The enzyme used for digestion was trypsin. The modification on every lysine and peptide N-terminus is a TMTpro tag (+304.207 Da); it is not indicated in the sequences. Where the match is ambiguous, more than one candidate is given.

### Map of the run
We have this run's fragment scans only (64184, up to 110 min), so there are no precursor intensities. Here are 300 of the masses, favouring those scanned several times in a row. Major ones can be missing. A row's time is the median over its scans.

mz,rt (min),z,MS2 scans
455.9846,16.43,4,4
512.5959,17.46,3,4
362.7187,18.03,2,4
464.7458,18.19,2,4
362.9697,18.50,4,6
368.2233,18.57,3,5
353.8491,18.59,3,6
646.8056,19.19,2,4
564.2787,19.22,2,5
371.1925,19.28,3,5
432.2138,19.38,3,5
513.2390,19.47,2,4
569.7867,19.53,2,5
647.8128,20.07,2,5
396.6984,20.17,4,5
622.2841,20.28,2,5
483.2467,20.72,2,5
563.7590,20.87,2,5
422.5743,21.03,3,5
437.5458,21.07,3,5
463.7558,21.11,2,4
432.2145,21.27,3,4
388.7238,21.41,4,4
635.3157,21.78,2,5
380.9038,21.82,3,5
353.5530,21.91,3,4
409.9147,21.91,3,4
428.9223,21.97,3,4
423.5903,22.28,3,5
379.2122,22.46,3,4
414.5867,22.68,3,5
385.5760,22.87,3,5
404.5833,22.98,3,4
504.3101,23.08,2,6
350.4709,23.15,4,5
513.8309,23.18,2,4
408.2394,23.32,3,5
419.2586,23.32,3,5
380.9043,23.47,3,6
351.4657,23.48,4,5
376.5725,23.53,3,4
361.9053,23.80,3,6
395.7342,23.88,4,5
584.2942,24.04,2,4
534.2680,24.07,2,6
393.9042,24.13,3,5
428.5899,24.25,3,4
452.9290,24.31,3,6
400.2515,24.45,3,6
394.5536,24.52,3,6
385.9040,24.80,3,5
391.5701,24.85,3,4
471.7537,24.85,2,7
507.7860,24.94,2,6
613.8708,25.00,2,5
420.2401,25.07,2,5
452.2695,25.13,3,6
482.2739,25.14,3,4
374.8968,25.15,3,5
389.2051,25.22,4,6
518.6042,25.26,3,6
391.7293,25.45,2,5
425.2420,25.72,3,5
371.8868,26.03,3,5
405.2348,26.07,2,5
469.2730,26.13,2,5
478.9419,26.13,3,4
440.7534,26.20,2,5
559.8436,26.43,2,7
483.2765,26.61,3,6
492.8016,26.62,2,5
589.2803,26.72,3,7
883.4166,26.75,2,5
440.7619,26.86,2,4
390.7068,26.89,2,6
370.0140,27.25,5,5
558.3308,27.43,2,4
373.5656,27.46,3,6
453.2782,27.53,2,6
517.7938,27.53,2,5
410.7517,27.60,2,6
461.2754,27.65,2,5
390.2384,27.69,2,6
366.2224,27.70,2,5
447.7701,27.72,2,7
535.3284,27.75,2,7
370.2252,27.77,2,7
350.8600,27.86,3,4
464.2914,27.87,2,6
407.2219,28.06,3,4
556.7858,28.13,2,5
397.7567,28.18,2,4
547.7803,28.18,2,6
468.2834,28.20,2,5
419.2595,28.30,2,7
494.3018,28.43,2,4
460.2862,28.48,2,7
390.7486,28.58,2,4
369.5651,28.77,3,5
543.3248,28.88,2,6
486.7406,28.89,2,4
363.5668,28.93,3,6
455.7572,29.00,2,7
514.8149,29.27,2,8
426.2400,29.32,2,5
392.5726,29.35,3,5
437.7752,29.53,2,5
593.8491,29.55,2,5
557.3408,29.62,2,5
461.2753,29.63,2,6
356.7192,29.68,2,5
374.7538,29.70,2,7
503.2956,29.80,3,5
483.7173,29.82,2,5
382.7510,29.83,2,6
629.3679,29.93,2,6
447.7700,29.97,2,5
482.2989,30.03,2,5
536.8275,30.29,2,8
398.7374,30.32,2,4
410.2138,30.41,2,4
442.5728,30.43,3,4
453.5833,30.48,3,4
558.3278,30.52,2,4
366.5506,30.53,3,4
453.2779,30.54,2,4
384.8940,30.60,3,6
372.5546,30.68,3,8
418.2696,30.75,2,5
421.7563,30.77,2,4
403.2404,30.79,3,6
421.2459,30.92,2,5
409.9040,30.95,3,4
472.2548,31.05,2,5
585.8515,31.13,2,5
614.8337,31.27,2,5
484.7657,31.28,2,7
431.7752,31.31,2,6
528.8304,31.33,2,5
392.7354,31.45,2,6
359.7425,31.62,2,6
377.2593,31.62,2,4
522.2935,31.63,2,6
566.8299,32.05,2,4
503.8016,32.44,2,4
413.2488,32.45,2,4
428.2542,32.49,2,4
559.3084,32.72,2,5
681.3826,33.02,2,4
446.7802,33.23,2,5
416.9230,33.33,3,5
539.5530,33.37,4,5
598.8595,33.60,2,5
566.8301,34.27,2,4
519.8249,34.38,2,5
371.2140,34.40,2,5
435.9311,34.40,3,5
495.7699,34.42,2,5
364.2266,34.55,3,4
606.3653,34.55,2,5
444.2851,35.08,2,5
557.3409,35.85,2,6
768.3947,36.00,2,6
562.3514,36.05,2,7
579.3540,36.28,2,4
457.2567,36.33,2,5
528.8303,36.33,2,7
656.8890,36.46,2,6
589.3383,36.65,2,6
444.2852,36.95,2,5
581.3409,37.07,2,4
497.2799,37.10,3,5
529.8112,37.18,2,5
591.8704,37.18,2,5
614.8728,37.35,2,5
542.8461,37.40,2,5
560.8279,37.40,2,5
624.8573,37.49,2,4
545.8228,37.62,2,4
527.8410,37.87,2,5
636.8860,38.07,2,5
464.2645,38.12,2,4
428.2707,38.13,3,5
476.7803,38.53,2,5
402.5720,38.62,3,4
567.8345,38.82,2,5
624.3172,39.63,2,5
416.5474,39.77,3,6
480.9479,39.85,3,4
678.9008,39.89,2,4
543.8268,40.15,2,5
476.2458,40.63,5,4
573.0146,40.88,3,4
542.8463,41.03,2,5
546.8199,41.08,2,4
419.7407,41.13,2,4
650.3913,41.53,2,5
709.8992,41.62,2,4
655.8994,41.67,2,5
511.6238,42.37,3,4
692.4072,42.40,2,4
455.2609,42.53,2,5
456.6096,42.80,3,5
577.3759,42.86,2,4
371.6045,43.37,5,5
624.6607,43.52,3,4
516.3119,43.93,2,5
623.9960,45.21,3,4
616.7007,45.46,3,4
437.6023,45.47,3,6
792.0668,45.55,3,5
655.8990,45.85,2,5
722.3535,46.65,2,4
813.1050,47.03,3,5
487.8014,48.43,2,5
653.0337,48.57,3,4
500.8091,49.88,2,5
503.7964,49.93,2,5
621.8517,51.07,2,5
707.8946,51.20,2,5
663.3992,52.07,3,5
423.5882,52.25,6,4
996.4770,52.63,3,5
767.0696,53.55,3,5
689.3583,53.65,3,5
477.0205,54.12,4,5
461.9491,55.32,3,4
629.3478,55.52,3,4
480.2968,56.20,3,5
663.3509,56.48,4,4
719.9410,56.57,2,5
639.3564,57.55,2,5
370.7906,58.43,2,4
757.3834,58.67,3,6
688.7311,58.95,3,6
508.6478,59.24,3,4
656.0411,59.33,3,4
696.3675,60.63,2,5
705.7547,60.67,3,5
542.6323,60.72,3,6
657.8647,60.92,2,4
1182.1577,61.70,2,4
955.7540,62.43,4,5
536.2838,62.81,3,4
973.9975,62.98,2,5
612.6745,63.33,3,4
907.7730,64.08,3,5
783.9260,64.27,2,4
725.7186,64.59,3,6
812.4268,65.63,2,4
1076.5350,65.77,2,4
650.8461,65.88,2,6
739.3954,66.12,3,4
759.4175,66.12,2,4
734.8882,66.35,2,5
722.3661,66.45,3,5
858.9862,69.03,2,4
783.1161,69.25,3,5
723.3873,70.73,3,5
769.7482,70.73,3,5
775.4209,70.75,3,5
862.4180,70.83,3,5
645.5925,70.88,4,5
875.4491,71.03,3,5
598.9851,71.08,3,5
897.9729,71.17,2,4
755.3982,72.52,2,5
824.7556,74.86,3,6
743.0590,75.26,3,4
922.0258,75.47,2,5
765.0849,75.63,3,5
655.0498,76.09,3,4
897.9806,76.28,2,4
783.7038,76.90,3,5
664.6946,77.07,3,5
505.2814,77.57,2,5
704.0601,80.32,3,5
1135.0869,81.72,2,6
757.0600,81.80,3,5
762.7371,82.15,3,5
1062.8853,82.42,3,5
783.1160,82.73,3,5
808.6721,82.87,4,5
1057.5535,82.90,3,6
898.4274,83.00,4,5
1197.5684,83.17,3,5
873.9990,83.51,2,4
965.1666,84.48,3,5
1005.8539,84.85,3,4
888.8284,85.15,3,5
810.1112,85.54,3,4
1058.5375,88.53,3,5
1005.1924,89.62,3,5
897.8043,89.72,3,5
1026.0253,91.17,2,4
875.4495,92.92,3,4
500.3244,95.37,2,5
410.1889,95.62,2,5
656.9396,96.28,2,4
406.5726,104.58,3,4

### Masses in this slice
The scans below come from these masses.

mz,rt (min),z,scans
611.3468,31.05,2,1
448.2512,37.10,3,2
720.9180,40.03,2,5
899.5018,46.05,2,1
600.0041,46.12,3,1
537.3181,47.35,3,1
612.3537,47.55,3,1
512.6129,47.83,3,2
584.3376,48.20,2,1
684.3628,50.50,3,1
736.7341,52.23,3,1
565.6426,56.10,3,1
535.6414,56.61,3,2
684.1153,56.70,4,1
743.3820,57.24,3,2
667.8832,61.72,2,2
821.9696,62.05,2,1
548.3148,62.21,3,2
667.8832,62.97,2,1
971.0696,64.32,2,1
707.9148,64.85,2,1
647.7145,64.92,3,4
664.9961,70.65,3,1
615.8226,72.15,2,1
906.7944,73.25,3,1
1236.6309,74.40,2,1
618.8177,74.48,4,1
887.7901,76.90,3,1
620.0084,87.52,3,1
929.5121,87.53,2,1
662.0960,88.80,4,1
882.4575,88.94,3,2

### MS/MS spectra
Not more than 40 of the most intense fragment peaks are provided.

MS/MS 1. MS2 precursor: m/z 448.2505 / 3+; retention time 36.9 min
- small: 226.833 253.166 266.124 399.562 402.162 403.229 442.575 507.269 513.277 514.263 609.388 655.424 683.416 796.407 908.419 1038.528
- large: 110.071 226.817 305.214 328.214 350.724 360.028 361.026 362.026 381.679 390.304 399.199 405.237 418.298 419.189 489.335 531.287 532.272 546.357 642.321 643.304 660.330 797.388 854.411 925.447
Peptide matches:
- LAGHQLRDE (almost certain)
Identified fragments:
* 419.19 = y_3
* 532.27 = y_4
* 660.33 = y_5
* 797.39 = y_6
* 399.20 = y_6^2
* 854.41 = y_7
* 925.45 = y_8
* 418.30 = b_1
* 489.34 = b_2
* 546.36 = b_3
* 683.42 = b_4
* 402.16 = y_3-17
* 514.26 = y_4-18
* 642.32 = y_5-18
* 643.30 = y_5-17
* 908.42 = y_8-17
* 390.30 = a_1
* 655.42 = a_4
* 442.58 = parent-17^3
* 266.12 = int(HQ)
* 513.28 = int(QLRD)
* 110.07 = imm(H)
* 305.21 = whole tag

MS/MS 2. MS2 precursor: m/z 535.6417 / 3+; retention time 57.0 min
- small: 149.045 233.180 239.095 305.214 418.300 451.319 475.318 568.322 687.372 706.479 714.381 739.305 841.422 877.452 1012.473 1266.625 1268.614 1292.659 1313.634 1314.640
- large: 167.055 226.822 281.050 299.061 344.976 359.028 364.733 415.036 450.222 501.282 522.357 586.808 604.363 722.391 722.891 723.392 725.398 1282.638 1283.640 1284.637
Peptide matches:
- LGETGDAIAK, carrying a sodium ion in place of a proton (+21.982 Da) at an undetermined site (about even)
Identified fragments:
* 451.32 = y_1
* 522.36 = y_2
* 706.48 = y_4
* 501.28 = y_7^2
* 418.30 = b_1
* 475.32 = b_2
* 604.36 = b_3
* 305.21 = whole tag

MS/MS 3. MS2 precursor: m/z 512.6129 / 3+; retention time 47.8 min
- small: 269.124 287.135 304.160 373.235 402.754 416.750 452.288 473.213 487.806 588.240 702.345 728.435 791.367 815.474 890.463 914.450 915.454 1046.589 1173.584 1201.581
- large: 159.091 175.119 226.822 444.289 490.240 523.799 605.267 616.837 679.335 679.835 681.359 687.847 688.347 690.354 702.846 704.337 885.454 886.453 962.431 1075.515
Peptide matches:
- RLGNSVDWER (almost certain)
Identified fragments:
* 175.12 = y_1
* 304.16 = y_2
* 490.24 = y_3
* 605.27 = y_4
* 704.34 = y_5
* 791.37 = y_6
* 962.43 = y_8
* 1075.52 = y_9
* 373.24 = b_4^2
* 416.75 = b_5^2
* 1046.59 = b_7
* 523.80 = b_7^2
* 616.84 = b_8^2
* 681.36 = b_9^2
* 287.14 = y_2-17
* 473.21 = y_3-17
* 588.24 = y_4-17
* 728.44 = b_4-17
* 815.47 = b_5-17
* 159.09 = imm(W)

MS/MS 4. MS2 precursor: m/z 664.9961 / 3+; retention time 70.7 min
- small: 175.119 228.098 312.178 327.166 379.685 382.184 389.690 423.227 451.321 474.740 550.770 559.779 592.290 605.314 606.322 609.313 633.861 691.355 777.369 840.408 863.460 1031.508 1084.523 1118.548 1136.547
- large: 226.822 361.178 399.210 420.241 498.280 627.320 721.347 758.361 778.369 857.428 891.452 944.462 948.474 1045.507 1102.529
Peptide matches:
- DWN[Deamidated]GLGTSVMEVSHR (almost certain)
Identified fragments:
* 175.12 = y_1
* 312.18 = y_2
* 399.21 = y_3
* 498.28 = y_4
* 627.32 = y_5
* 758.36 = y_6
* 379.69 = y_6^2
* 857.43 = y_7
* 944.46 = y_8
* 1045.51 = y_9
* 1102.53 = y_10
* 420.24 = b_1
* 606.32 = b_2
* 721.35 = b_3
* 778.37 = b_4
* 891.45 = b_5
* 948.47 = b_6
* 1136.55 = b_8
* 382.18 = y_3-17
* 609.31 = y_5-18
* 840.41 = y_7-17
* 1084.52 = y_10-18
* 1031.51 = b_7-18
* 1118.55 = b_8-18
* 863.46 = a_5

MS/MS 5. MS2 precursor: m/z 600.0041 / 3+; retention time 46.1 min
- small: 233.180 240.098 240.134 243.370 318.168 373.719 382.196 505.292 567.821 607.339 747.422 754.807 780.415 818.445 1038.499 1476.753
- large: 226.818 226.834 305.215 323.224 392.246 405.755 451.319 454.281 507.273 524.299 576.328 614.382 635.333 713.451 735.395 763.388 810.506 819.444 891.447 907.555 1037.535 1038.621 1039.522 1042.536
Peptide matches:
- SDQQQPPVYK (almost certain)
Identified fragments:
* 451.32 = y_1
* 614.38 = y_2
* 713.45 = y_3
* 810.51 = y_4
* 405.76 = y_4^2
* 907.56 = y_5
* 454.28 = y_5^2
* 392.25 = b_1
* 507.27 = b_2
* 635.33 = b_3
* 763.39 = b_4
* 891.45 = b_5
* 607.34 = a_3
* 735.40 = a_4
* 305.22 = whole tag

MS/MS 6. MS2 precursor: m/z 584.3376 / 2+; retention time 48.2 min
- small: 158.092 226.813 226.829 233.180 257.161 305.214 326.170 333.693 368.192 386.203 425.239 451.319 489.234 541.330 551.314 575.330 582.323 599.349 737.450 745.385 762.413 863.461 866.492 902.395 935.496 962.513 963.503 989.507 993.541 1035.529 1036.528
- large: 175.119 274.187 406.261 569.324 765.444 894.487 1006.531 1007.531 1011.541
Peptide matches:
- TYPVEVR (almost certain)
Identified fragments:
* 175.12 = y_1
* 274.19 = y_2
* 599.35 = y_5
* 762.41 = y_6
* 406.26 = b_1
* 569.32 = b_2
* 765.44 = b_4
* 894.49 = b_5
* 158.09 = y_1-17
* 257.16 = y_2-17
* 386.20 = y_3-17
* 582.32 = y_5-17
* 745.39 = y_6-17
* 551.31 = b_2-18
* 541.33 = a_2
* 737.45 = a_4
* 866.49 = a_5
* 575.33 = parent-18^2
* 326.17 = int(PVE)
* 425.24 = int(PVEV)
* 489.23 = int(YPVE)
* 305.21 = whole tag

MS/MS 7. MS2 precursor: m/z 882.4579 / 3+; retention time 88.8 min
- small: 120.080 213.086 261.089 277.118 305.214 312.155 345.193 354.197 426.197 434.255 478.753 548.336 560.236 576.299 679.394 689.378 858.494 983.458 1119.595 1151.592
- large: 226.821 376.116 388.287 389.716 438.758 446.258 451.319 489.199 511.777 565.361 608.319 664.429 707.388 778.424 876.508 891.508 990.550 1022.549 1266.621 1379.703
Peptide matches:
- ESSVALMEDLFENPDVNK (almost certain)
Identified fragments:
* 451.32 = y_1
* 565.36 = y_2
* 664.43 = y_3
* 876.51 = y_5
* 438.76 = y_5^2
* 990.55 = y_6
* 1119.60 = y_7
* 434.26 = b_1
* 608.32 = b_3
* 707.39 = b_4
* 778.42 = b_5
* 891.51 = b_6
* 1022.55 = b_7
* 1151.59 = b_8
* 1266.62 = b_9
* 1379.70 = b_10
* 548.34 = y_2-17
* 858.49 = y_5-18
* 689.38 = b_4-18
* 679.39 = a_4
* 213.09 = int(PD)
* 261.09 = int(ME)
* 277.12 = int(FE)
* 312.16 = int(PDV)
* 376.12 = int(MED)
* 426.20 = int(NPDV)
* 489.20 = int(LMED)
* 120.08 = imm(F)
* 305.21 = whole tag

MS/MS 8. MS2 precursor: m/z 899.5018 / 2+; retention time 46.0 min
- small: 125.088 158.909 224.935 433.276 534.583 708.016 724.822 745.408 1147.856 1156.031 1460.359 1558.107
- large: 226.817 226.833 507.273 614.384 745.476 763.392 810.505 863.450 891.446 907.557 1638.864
The same neutral mass as scan 5, at another charge and at about the same time. The peaks in common include that scan's b_2, b_4, b_5, y_2, y_4 and y_5.
Peptide matches:
- SDQQQPPVYK (almost certain)
Identified fragments:
* 614.38 = y_2
* 810.51 = y_4
* 907.56 = y_5
* 507.27 = b_2
* 763.39 = b_4
* 891.45 = b_5
* 863.45 = a_5

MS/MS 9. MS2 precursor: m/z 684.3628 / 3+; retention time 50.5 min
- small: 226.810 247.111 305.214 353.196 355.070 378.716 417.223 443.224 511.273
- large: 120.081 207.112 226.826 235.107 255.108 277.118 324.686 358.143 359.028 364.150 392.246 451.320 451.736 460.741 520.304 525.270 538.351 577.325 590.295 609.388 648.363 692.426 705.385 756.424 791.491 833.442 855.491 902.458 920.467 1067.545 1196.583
Peptide matches:
- SQGAGQSFEVM[Oxidation]ASK (almost certain)
Identified fragments:
* 451.32 = y_1
* 538.35 = y_2
* 609.39 = y_3
* 756.42 = y_4
* 378.72 = y_4^2
* 855.49 = y_5
* 392.25 = b_1
* 520.30 = b_2
* 577.33 = b_3
* 648.36 = b_4
* 705.39 = b_5
* 833.44 = b_6
* 920.47 = b_7
* 1067.55 = b_8
* 1196.58 = b_9
* 692.43 = y_4-64
* 791.49 = y_5-64
* 902.46 = b_7-18
* 207.11 = int(SF-28)
* 235.11 = int(SF)
* 247.11 = int(VM[Oxidation])
* 277.12 = int(FE)
* 364.15 = int(SFE)
* 120.08 = imm(F)
* 305.21 = whole tag

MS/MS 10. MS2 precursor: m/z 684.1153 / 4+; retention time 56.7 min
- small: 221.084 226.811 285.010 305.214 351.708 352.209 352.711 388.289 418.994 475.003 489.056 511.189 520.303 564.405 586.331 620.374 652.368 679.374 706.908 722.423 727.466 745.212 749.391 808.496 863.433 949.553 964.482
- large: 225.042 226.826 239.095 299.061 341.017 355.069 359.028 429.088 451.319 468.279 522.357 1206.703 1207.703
Peptide matches:
- YPNETAKEEVTNYSVQPR (highly likely)
Identified fragments:
* 586.33 = y_5
* 749.39 = y_6
* 863.43 = y_7
* 964.48 = y_8
* 468.28 = b_1
* 679.37 = b_3
* 706.91 = b_7^2
* 305.21 = whole tag

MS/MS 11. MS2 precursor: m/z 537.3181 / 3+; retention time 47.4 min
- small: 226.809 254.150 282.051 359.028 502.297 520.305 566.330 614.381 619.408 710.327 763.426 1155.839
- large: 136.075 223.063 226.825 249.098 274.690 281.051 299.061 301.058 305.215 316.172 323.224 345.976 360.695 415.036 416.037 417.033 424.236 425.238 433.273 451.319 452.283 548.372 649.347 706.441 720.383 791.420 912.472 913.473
Peptide matches:
- QSEAALSAPK (almost certain)
Identified fragments:
* 451.32 = y_1
* 548.37 = y_2
* 274.69 = y_2^2
* 619.41 = y_3
* 706.44 = y_4
* 433.27 = b_1
* 520.31 = b_2
* 649.35 = b_3
* 720.38 = b_4
* 791.42 = b_5
* 502.30 = b_2-18
* 763.43 = a_5
* 305.22 = whole tag

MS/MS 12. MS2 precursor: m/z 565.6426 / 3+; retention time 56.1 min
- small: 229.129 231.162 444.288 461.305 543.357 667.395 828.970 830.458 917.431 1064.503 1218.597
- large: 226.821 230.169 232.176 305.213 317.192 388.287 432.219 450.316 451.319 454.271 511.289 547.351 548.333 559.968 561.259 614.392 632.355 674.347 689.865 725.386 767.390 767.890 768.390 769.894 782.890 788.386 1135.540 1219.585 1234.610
Peptide matches:
- RVAFENIEDAAR (almost certain)
Identified fragments:
* 317.19 = y_3
* 432.22 = y_4
* 561.26 = y_5
* 674.35 = y_6
* 788.39 = y_7
* 917.43 = y_8
* 1064.50 = y_9
* 1135.54 = y_10
* 1234.61 = y_11
* 231.16 = b_1^2
* 454.27 = b_5^2
* 511.29 = b_6^2
* 632.36 = b_8^2
* 689.87 = b_9^2
* 725.39 = b_10^2
* 229.13 = y_2-17
* 543.36 = b_2-17
* 614.39 = b_3-17
* 559.97 = parent-17^3
* 305.21 = whole tag

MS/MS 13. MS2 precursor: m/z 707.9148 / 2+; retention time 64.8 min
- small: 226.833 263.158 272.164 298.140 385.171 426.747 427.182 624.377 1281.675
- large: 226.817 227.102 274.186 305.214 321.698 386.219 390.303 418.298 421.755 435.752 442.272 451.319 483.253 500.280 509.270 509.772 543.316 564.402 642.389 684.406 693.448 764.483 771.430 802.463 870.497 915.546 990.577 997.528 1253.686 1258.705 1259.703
Peptide matches:
- IPSEALPEVR (almost certain)
Identified fragments:
* 274.19 = y_2
* 500.28 = y_4
* 684.41 = y_6
* 997.53 = y_9
* 418.30 = b_1
* 802.46 = b_5
* 915.55 = b_6
* 483.25 = y_4-17
* 390.30 = a_1
* 385.17 = int(PSEA)
* 305.21 = whole tag
Likely interfering peptide: HTVEVM[Oxidation]IPEAEIK (3+), giving y_1 451.32, b_2 543.32, y_2 564.40, b_3 642.39, y_3 693.45, y_4 764.48, b_4 771.43, b_5 870.50, y_6 990.58

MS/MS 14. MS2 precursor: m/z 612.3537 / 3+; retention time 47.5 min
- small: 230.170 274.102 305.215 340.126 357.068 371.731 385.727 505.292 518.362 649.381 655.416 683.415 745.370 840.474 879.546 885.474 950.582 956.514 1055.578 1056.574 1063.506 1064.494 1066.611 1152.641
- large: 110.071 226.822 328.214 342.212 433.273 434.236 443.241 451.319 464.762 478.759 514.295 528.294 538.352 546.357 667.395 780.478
Peptide matches:
- QIHSDAVIESK (almost certain)
Identified fragments:
* 451.32 = y_1
* 538.35 = y_2
* 667.40 = y_3
* 780.48 = y_4
* 879.55 = y_5
* 950.58 = y_6
* 1152.64 = y_8
* 433.27 = b_1
* 546.36 = b_2
* 683.42 = b_3
* 342.21 = b_3^2
* 385.73 = b_4^2
* 885.47 = b_5
* 443.24 = b_5^2
* 956.51 = b_6
* 478.76 = b_6^2
* 1055.58 = b_7
* 528.29 = b_7^2
* 649.38 = y_3-18
* 434.24 = b_5-18^2
* 518.36 = a_2
* 655.42 = a_3
* 274.10 = int(SDA)
* 340.13 = int(HSD)
* 110.07 = imm(H)
* 305.22 = whole tag
* 1056.57 = b_7 13C

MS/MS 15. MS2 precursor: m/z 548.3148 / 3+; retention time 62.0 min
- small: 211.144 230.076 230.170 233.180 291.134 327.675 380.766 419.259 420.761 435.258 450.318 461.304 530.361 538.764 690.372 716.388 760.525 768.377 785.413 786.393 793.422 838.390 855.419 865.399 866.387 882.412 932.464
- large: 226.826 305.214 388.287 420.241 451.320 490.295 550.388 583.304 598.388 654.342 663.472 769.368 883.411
Peptide matches:
- DYADNPLVK (almost certain)
Identified fragments:
* 451.32 = y_1
* 550.39 = y_2
* 663.47 = y_3
* 760.53 = y_4
* 380.77 = y_4^2
* 420.24 = b_1
* 583.30 = b_2
* 654.34 = b_3
* 769.37 = b_4
* 883.41 = b_5
* 865.40 = b_5-18
* 866.39 = b_5-17
* 855.42 = a_5
* 211.14 = int(PL)
* 230.08 = int(DN)
* 305.21 = whole tag

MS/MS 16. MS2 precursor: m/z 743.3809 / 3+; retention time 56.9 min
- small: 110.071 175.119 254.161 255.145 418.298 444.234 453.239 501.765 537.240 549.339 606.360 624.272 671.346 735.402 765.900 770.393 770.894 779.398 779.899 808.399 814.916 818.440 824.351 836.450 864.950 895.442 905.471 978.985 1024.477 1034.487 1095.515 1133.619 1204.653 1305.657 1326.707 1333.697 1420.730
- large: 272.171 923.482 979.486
Peptide matches:
- LMGETSPIAESHAVNDPR (almost certain)
Identified fragments:
* 175.12 = y_1
* 272.17 = y_2
* 671.35 = y_6
* 808.40 = y_7
* 895.44 = y_8
* 1024.48 = y_9
* 1095.52 = y_10
* 1305.66 = y_12
* 418.30 = b_1
* 549.34 = b_2
* 606.36 = b_3
* 735.40 = b_4
* 836.45 = b_5
* 923.48 = b_6
* 1133.62 = b_8
* 1204.65 = b_9
* 1333.70 = b_10
* 1420.73 = b_11
* 779.40 = b_12^2
* 814.92 = b_13^2
* 978.99 = b_16^2
* 254.16 = y_2-18
* 255.15 = y_2-17
* 818.44 = b_5-18
* 905.47 = b_6-18
* 770.39 = b_12-18^2
* 110.07 = imm(H)
* 770.89 = b_12-18^2 13C
* 779.90 = b_12^2 13C
* 979.49 = b_16^2 13C

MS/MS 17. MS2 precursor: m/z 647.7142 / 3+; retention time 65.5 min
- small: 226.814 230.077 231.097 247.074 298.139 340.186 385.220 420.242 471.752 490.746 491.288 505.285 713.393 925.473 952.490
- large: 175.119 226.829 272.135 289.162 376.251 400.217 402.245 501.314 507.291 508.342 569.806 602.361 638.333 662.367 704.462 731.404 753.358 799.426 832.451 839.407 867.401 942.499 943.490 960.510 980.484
Peptide matches:
- DLEHPIEVPVGK (highly likely)
Identified fragments:
* 508.34 = y_2
* 704.46 = y_4
* 420.24 = b_1
* 662.37 = b_3
* 799.43 = b_4
* 400.22 = b_4^2
* 505.29 = b_6^2
* 569.81 = b_7^2

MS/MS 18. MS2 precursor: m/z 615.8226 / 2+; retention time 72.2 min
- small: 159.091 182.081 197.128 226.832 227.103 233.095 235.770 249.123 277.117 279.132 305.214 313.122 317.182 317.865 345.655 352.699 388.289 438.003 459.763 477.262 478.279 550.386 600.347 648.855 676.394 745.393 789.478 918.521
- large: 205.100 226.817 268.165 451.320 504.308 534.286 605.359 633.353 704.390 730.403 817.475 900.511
Peptide matches:
- GDGVALTMY (almost certain)
Identified fragments:
* 182.08 = y_1
* 313.12 = y_2
* 477.26 = b_2
* 534.29 = b_3
* 633.35 = b_4
* 704.39 = b_5
* 817.48 = b_6
* 918.52 = b_7
* 900.51 = b_7-18
* 605.36 = a_4
* 676.39 = a_5
* 789.48 = a_6
* 205.10 = int(TM-28)
* 233.10 = int(TM)
* 305.21 = whole tag

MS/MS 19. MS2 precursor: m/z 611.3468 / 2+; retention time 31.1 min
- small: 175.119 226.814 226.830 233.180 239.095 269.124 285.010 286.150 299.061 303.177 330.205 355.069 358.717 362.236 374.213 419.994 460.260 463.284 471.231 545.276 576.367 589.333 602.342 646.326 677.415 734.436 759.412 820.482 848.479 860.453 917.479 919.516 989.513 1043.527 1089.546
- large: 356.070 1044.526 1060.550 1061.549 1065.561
Peptide matches:
- GTLTGNAQR (almost certain)
Identified fragments:
* 175.12 = y_1
* 303.18 = y_2
* 374.21 = y_3
* 545.28 = y_5
* 646.33 = y_6
* 759.41 = y_7
* 860.45 = y_8
* 362.24 = b_1
* 463.28 = b_2
* 576.37 = b_3
* 677.42 = b_4
* 734.44 = b_5
* 848.48 = b_6
* 919.52 = b_7
* 286.15 = y_2-17
* 471.23 = y_4-17
* 820.48 = a_6
* 602.34 = parent-18^2

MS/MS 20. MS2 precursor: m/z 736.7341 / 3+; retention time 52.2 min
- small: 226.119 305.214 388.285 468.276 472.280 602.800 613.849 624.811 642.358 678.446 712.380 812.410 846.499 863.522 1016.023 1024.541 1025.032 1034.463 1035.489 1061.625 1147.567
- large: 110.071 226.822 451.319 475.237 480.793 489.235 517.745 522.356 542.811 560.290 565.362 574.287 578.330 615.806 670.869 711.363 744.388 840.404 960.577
Peptide matches:
- YNEEHGITPQGLNK (almost certain)
Identified fragments:
* 451.32 = y_1
* 565.36 = y_2
* 678.45 = y_3
* 863.52 = y_5
* 960.58 = y_6
* 480.79 = y_6^2
* 1061.63 = y_7
* 468.28 = b_1
* 711.36 = b_3
* 840.40 = b_4
* 489.24 = b_5^2
* 517.75 = b_6^2
* 1147.57 = b_7
* 574.29 = b_7^2
* 624.81 = b_8^2
* 846.50 = y_5-17
* 472.28 = y_6-17^2
* 615.81 = b_8-18^2
* 812.41 = a_4
* 226.12 = int(PQ)
* 110.07 = imm(H)
* 305.21 = whole tag

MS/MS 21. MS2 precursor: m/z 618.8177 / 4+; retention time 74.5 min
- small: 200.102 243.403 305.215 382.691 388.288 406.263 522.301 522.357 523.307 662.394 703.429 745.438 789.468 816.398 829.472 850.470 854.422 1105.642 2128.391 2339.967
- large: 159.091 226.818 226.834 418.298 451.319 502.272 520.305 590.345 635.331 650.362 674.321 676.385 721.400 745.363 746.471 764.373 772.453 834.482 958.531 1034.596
Peptide matches:
- TNDEAGDGTTTATVLAQAIYR (almost certain)
Identified fragments:
* 522.30 = y_4
* 650.36 = y_5
* 721.40 = y_6
* 834.48 = y_7
* 1034.60 = y_9
* 1105.64 = y_10
* 406.26 = b_1
* 520.31 = b_2
* 635.33 = b_3
* 764.37 = b_4
* 305.22 = whole tag

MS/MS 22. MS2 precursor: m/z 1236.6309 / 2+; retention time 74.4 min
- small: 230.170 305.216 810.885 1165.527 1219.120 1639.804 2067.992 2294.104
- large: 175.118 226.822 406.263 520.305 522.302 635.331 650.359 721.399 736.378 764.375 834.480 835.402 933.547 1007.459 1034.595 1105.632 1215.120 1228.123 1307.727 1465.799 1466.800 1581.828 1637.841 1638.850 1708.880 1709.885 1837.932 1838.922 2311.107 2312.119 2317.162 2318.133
The same neutral mass as scan 21, in a different charge state and at about the same time. The peaks in common include scan 21's b_3, b_4, y_4, y_5, y_6, y_7, y_9 and y_10.
Peptide matches:
- TNDEAGDGTTTATVLAQAIYR (almost certain)
Identified fragments:
* 175.12 = y_1
* 522.30 = y_4
* 650.36 = y_5
* 721.40 = y_6
* 834.48 = y_7
* 933.55 = y_8
* 1034.60 = y_9
* 1105.63 = y_10
* 1307.73 = y_12
* 1465.80 = y_14
* 1637.84 = y_16
* 1708.88 = y_17
* 1837.93 = y_18
* 406.26 = b_1
* 520.31 = b_2
* 635.33 = b_3
* 764.38 = b_4
* 835.40 = b_5
* 1007.46 = b_7
* 1165.53 = b_9
* 736.38 = a_4
* 1228.12 = parent-17^2
* 305.22 = whole tag
* 1466.80 = y_14 13C
* 1709.89 = y_17 13C

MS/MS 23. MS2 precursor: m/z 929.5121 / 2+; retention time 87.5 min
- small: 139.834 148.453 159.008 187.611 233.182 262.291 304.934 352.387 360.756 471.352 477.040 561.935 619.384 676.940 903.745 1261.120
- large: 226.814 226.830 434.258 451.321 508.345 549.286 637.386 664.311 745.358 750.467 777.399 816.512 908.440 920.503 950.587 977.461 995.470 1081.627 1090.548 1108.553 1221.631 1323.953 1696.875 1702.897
Peptide matches:
- EDDLMSILEGK (almost certain)
Identified fragments:
* 451.32 = y_1
* 508.35 = y_2
* 637.39 = y_3
* 750.47 = y_4
* 950.59 = y_6
* 1081.63 = y_7
* 434.26 = b_1
* 549.29 = b_2
* 664.31 = b_3
* 777.40 = b_4
* 908.44 = b_5
* 995.47 = b_6
* 1108.55 = b_7
* 1221.63 = b_8
* 977.46 = b_6-18
* 1090.55 = b_7-18
* 920.50 = parent-18^2

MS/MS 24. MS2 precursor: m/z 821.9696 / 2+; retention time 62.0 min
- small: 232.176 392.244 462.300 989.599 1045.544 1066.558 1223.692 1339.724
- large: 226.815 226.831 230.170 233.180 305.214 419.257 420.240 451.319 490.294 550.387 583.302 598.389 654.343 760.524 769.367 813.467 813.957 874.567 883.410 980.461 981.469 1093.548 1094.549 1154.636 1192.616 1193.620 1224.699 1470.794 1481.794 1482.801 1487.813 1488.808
The same neutral mass as scan 15, at another charge and at about the same time. Recurring here: that scan's b_1, b_2, b_3, b_4, b_5, y_1, y_2 and y_4.
Peptide matches:
- DYADNPLVK (almost certain)
Identified fragments:
* 451.32 = y_1
* 550.39 = y_2
* 760.52 = y_4
* 874.57 = y_5
* 989.60 = y_6
* 1223.69 = y_8
* 420.24 = b_1
* 583.30 = b_2
* 654.34 = b_3
* 769.37 = b_4
* 883.41 = b_5
* 980.46 = b_6
* 1093.55 = b_7
* 1192.62 = b_8
* 392.24 = a_1
* 305.21 = whole tag
* 981.47 = b_6 13C
* 1224.70 = y_8 13C

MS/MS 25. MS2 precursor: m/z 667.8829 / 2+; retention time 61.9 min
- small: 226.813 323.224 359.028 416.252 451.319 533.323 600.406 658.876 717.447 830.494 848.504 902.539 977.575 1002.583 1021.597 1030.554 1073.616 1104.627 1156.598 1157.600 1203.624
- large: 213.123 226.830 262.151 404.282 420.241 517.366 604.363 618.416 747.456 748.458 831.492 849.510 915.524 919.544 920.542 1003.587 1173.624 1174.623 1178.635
Peptide matches:
- N[Deamidated]LALNIESR (highly likely)
Identified fragments:
* 262.15 = y_2
* 915.52 = y_8
* 420.24 = b_1
* 533.32 = b_2
* 604.36 = b_3
* 717.45 = b_4
* 831.49 = b_5
* 1073.62 = b_7
* 658.88 = parent-18^2

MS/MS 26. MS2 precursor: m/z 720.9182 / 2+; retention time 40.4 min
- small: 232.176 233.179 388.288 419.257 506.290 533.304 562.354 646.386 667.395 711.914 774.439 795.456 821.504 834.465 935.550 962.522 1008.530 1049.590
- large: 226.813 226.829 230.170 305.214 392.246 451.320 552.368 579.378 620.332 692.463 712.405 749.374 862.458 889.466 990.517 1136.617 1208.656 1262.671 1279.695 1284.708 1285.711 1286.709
Peptide matches:
- SNNELQK (highly likely)
Identified fragments:
* 451.32 = y_1
* 579.38 = y_2
* 692.46 = y_3
* 821.50 = y_4
* 935.55 = y_5
* 1049.59 = y_6
* 392.25 = b_1
* 506.29 = b_2
* 620.33 = b_3
* 749.37 = b_4
* 862.46 = b_5
* 990.52 = b_6
* 562.35 = y_2-17
* 834.47 = a_5
* 962.52 = a_6
* 711.91 = parent-18^2
* 712.41 = parent-17^2
* 305.21 = whole tag
Likely interfering peptide: NNLQDTK (2+), giving b_2 533.30, y_2 552.37, b_3 646.39, y_3 667.40, b_4 774.44, y_4 795.46, b_5 889.47

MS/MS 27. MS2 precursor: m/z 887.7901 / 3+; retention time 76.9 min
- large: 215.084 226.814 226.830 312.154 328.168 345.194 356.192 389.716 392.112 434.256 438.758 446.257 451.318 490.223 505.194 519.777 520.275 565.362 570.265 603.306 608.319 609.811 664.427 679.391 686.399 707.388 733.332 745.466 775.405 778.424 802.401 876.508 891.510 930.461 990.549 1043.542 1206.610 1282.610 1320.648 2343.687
Against scan 7, the neutral mass is about 16.00 Da heavier. The peaks in common include that scan's b_5, b_6, y_1, y_2, y_3, y_5, y_5^2 and y_6. Moved by the same mass: that scan's b_9 to 1282.61.
Peptide matches:
- ESSVALM[Oxidation]EDLFENPDVNK (almost certain)
Identified fragments:
* 451.32 = y_1
* 565.36 = y_2
* 664.43 = y_3
* 876.51 = y_5
* 438.76 = y_5^2
* 990.55 = y_6
* 434.26 = b_1
* 608.32 = b_3
* 707.39 = b_4
* 778.42 = b_5
* 891.51 = b_6
* 1282.61 = b_9
* 679.39 = a_4
* 312.15 = int(PDV)
* 392.11 = int(M[Oxidation]ED)
* 505.19 = int(LM[Oxidation]ED)

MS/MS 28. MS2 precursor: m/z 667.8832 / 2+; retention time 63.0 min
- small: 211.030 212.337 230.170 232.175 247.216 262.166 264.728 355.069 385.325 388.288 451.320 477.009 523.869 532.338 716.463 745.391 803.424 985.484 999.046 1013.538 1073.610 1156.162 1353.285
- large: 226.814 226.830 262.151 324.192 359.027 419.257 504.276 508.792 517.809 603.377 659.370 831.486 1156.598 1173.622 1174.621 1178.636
The same precursor as scan 25. A modification may sit on another residue here, which would move the fragments between the two sites. The peaks in common include that scan's b_5, b_7 and y_2.
Peptide matches:
- NLALN[Deamidated]IESR (almost certain)
Identified fragments:
* 262.15 = y_2
* 504.28 = y_4
* 803.42 = y_7
* 419.26 = b_1
* 532.34 = b_2
* 603.38 = b_3
* 716.46 = b_4
* 831.49 = b_5
* 1073.61 = b_7
* 659.37 = parent-17^2

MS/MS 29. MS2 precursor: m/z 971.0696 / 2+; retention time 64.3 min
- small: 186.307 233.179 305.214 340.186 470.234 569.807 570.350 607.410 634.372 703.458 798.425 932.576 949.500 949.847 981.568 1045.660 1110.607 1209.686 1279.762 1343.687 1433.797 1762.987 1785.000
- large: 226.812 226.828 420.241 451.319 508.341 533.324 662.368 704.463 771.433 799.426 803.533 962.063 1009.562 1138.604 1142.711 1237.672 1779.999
The same neutral mass as scan 17, at another charge. Recurring here: that scan's b_1, b_3, b_4, b_7^2, y_2 and y_4.
Peptide matches:
- DLEHPIEVPVGK (almost certain)
Identified fragments:
* 451.32 = y_1
* 508.34 = y_2
* 607.41 = y_3
* 704.46 = y_4
* 803.53 = y_5
* 932.58 = y_6
* 1045.66 = y_7
* 1142.71 = y_8
* 1279.76 = y_9
* 420.24 = b_1
* 533.32 = b_2
* 662.37 = b_3
* 799.43 = b_4
* 1009.56 = b_6
* 1138.60 = b_7
* 569.81 = b_7^2
* 1237.67 = b_8
* 1433.80 = b_10
* 634.37 = a_3
* 771.43 = a_4
* 981.57 = a_6
* 1110.61 = a_7
* 1209.69 = a_8
* 962.06 = parent-18^2
* 340.19 = int(PIE)
* 305.21 = whole tag

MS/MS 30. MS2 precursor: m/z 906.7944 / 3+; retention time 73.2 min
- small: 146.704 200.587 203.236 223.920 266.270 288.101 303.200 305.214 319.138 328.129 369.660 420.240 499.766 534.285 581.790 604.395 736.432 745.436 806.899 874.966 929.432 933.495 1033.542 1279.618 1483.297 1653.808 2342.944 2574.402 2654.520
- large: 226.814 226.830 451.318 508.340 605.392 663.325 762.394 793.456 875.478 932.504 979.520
Peptide matches:
- DNEVLGTM[Oxidation]IGNFQGEGMPGK (almost certain)
Identified fragments:
* 451.32 = y_1
* 508.34 = y_2
* 605.39 = y_3
* 303.20 = y_3^2
* 736.43 = y_4
* 793.46 = y_5
* 979.52 = y_7
* 420.24 = b_1
* 534.29 = b_2
* 663.33 = b_3
* 762.39 = b_4
* 875.48 = b_5
* 932.50 = b_6
* 1033.54 = b_7
* 319.14 = int(GNF)
* 305.21 = whole tag

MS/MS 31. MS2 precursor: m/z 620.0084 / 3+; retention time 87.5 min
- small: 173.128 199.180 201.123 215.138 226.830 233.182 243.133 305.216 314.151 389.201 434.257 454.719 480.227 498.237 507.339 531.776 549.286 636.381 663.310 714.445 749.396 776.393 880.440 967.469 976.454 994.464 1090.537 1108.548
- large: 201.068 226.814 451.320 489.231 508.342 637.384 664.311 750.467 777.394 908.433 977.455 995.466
The same neutral mass as scan 23, in a different charge state and at about the same time. The peaks in common include that scan's b_4, b_5, b_6, b_7, y_1, y_2, y_3 and y_4.
Peptide matches:
- EDDLMSILEGK (almost certain)
Identified fragments:
* 451.32 = y_1
* 508.34 = y_2
* 637.38 = y_3
* 750.47 = y_4
* 434.26 = b_1
* 549.29 = b_2
* 664.31 = b_3
* 777.39 = b_4
* 908.43 = b_5
* 995.47 = b_6
* 1108.55 = b_7
* 977.46 = b_6-18
* 1090.54 = b_7-18
* 749.40 = a_4
* 880.44 = a_5
* 967.47 = a_6
* 173.13 = int(SI-28)
* 201.12 = int(SI)
* 215.14 = int(LE-28)
* 243.13 = int(LE)
* 305.22 = whole tag

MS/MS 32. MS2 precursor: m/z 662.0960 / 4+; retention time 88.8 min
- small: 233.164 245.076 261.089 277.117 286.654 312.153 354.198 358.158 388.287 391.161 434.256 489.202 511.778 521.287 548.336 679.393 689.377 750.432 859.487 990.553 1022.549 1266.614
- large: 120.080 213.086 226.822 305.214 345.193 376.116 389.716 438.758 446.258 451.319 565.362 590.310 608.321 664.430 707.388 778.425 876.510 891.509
The same neutral mass as scan 7, at another charge and at about the same time. Shared peaks include scan 7's b_7, b_9, y_1, y_2, y_3, y_5, y_5^2 and y_6.
Peptide matches:
- ESSVALMEDLFENPDVNK (almost certain)
Identified fragments:
* 451.32 = y_1
* 565.36 = y_2
* 664.43 = y_3
* 876.51 = y_5
* 438.76 = y_5^2
* 990.55 = y_6
* 434.26 = b_1
* 521.29 = b_2
* 608.32 = b_3
* 707.39 = b_4
* 778.43 = b_5
* 891.51 = b_6
* 1022.55 = b_7
* 1266.61 = b_9
* 548.34 = y_2-17
* 859.49 = y_5-17
* 590.31 = b_3-18
* 689.38 = b_4-18
* 679.39 = a_4
* 750.43 = a_5
* 213.09 = int(PD)
* 245.08 = int(ED)
* 261.09 = int(ME)
* 277.12 = int(FE)
* 312.15 = int(PDV)
* 358.16 = int(EDL)
* 376.12 = int(MED)
* 391.16 = int(FEN)
* 489.20 = int(LMED)
* 120.08 = imm(F)
* 305.21 = whole tag

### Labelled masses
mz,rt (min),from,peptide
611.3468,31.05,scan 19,GTLTGNAQR
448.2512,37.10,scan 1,LAGHQLRDE
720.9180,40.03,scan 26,SNNELQK
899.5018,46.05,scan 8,SDQQQPPVYK
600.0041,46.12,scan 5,SDQQQPPVYK
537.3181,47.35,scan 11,QSEAALSAPK
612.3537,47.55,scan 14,QIHSDAVIESK
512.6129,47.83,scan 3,RLGNSVDWER
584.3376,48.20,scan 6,TYPVEVR
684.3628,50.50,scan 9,SQGAGQSFEVM[Oxidation]ASK
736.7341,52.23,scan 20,YNEEHGITPQGLNK
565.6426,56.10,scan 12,RVAFENIEDAAR
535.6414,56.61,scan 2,"LGETGDAIAK plus a sodium ion in place of a proton (+21.982 Da), site not determined (only a guess)"
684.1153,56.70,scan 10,YPNETAKEEVTNYSVQPR
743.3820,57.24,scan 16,LMGETSPIAESHAVNDPR
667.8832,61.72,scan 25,N[Deamidated]LALNIESR
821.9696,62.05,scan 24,DYADNPLVK
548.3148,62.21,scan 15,DYADNPLVK
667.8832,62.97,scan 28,NLALN[Deamidated]IESR
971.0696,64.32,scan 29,DLEHPIEVPVGK
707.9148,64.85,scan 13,IPSEALPEVR
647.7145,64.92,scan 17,DLEHPIEVPVGK
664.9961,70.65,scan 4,DWN[Deamidated]GLGTSVMEVSHR
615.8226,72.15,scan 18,GDGVALTMY
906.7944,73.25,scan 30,DNEVLGTM[Oxidation]IGNFQGEGMPGK
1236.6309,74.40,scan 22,TNDEAGDGTTTATVLAQAIYR
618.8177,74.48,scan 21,TNDEAGDGTTTATVLAQAIYR
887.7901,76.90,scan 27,ESSVALM[Oxidation]EDLFENPDVNK
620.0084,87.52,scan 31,EDDLMSILEGK
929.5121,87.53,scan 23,EDDLMSILEGK
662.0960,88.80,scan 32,ESSVALMEDLFENPDVNK
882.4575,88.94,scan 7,ESSVALMEDLFENPDVNK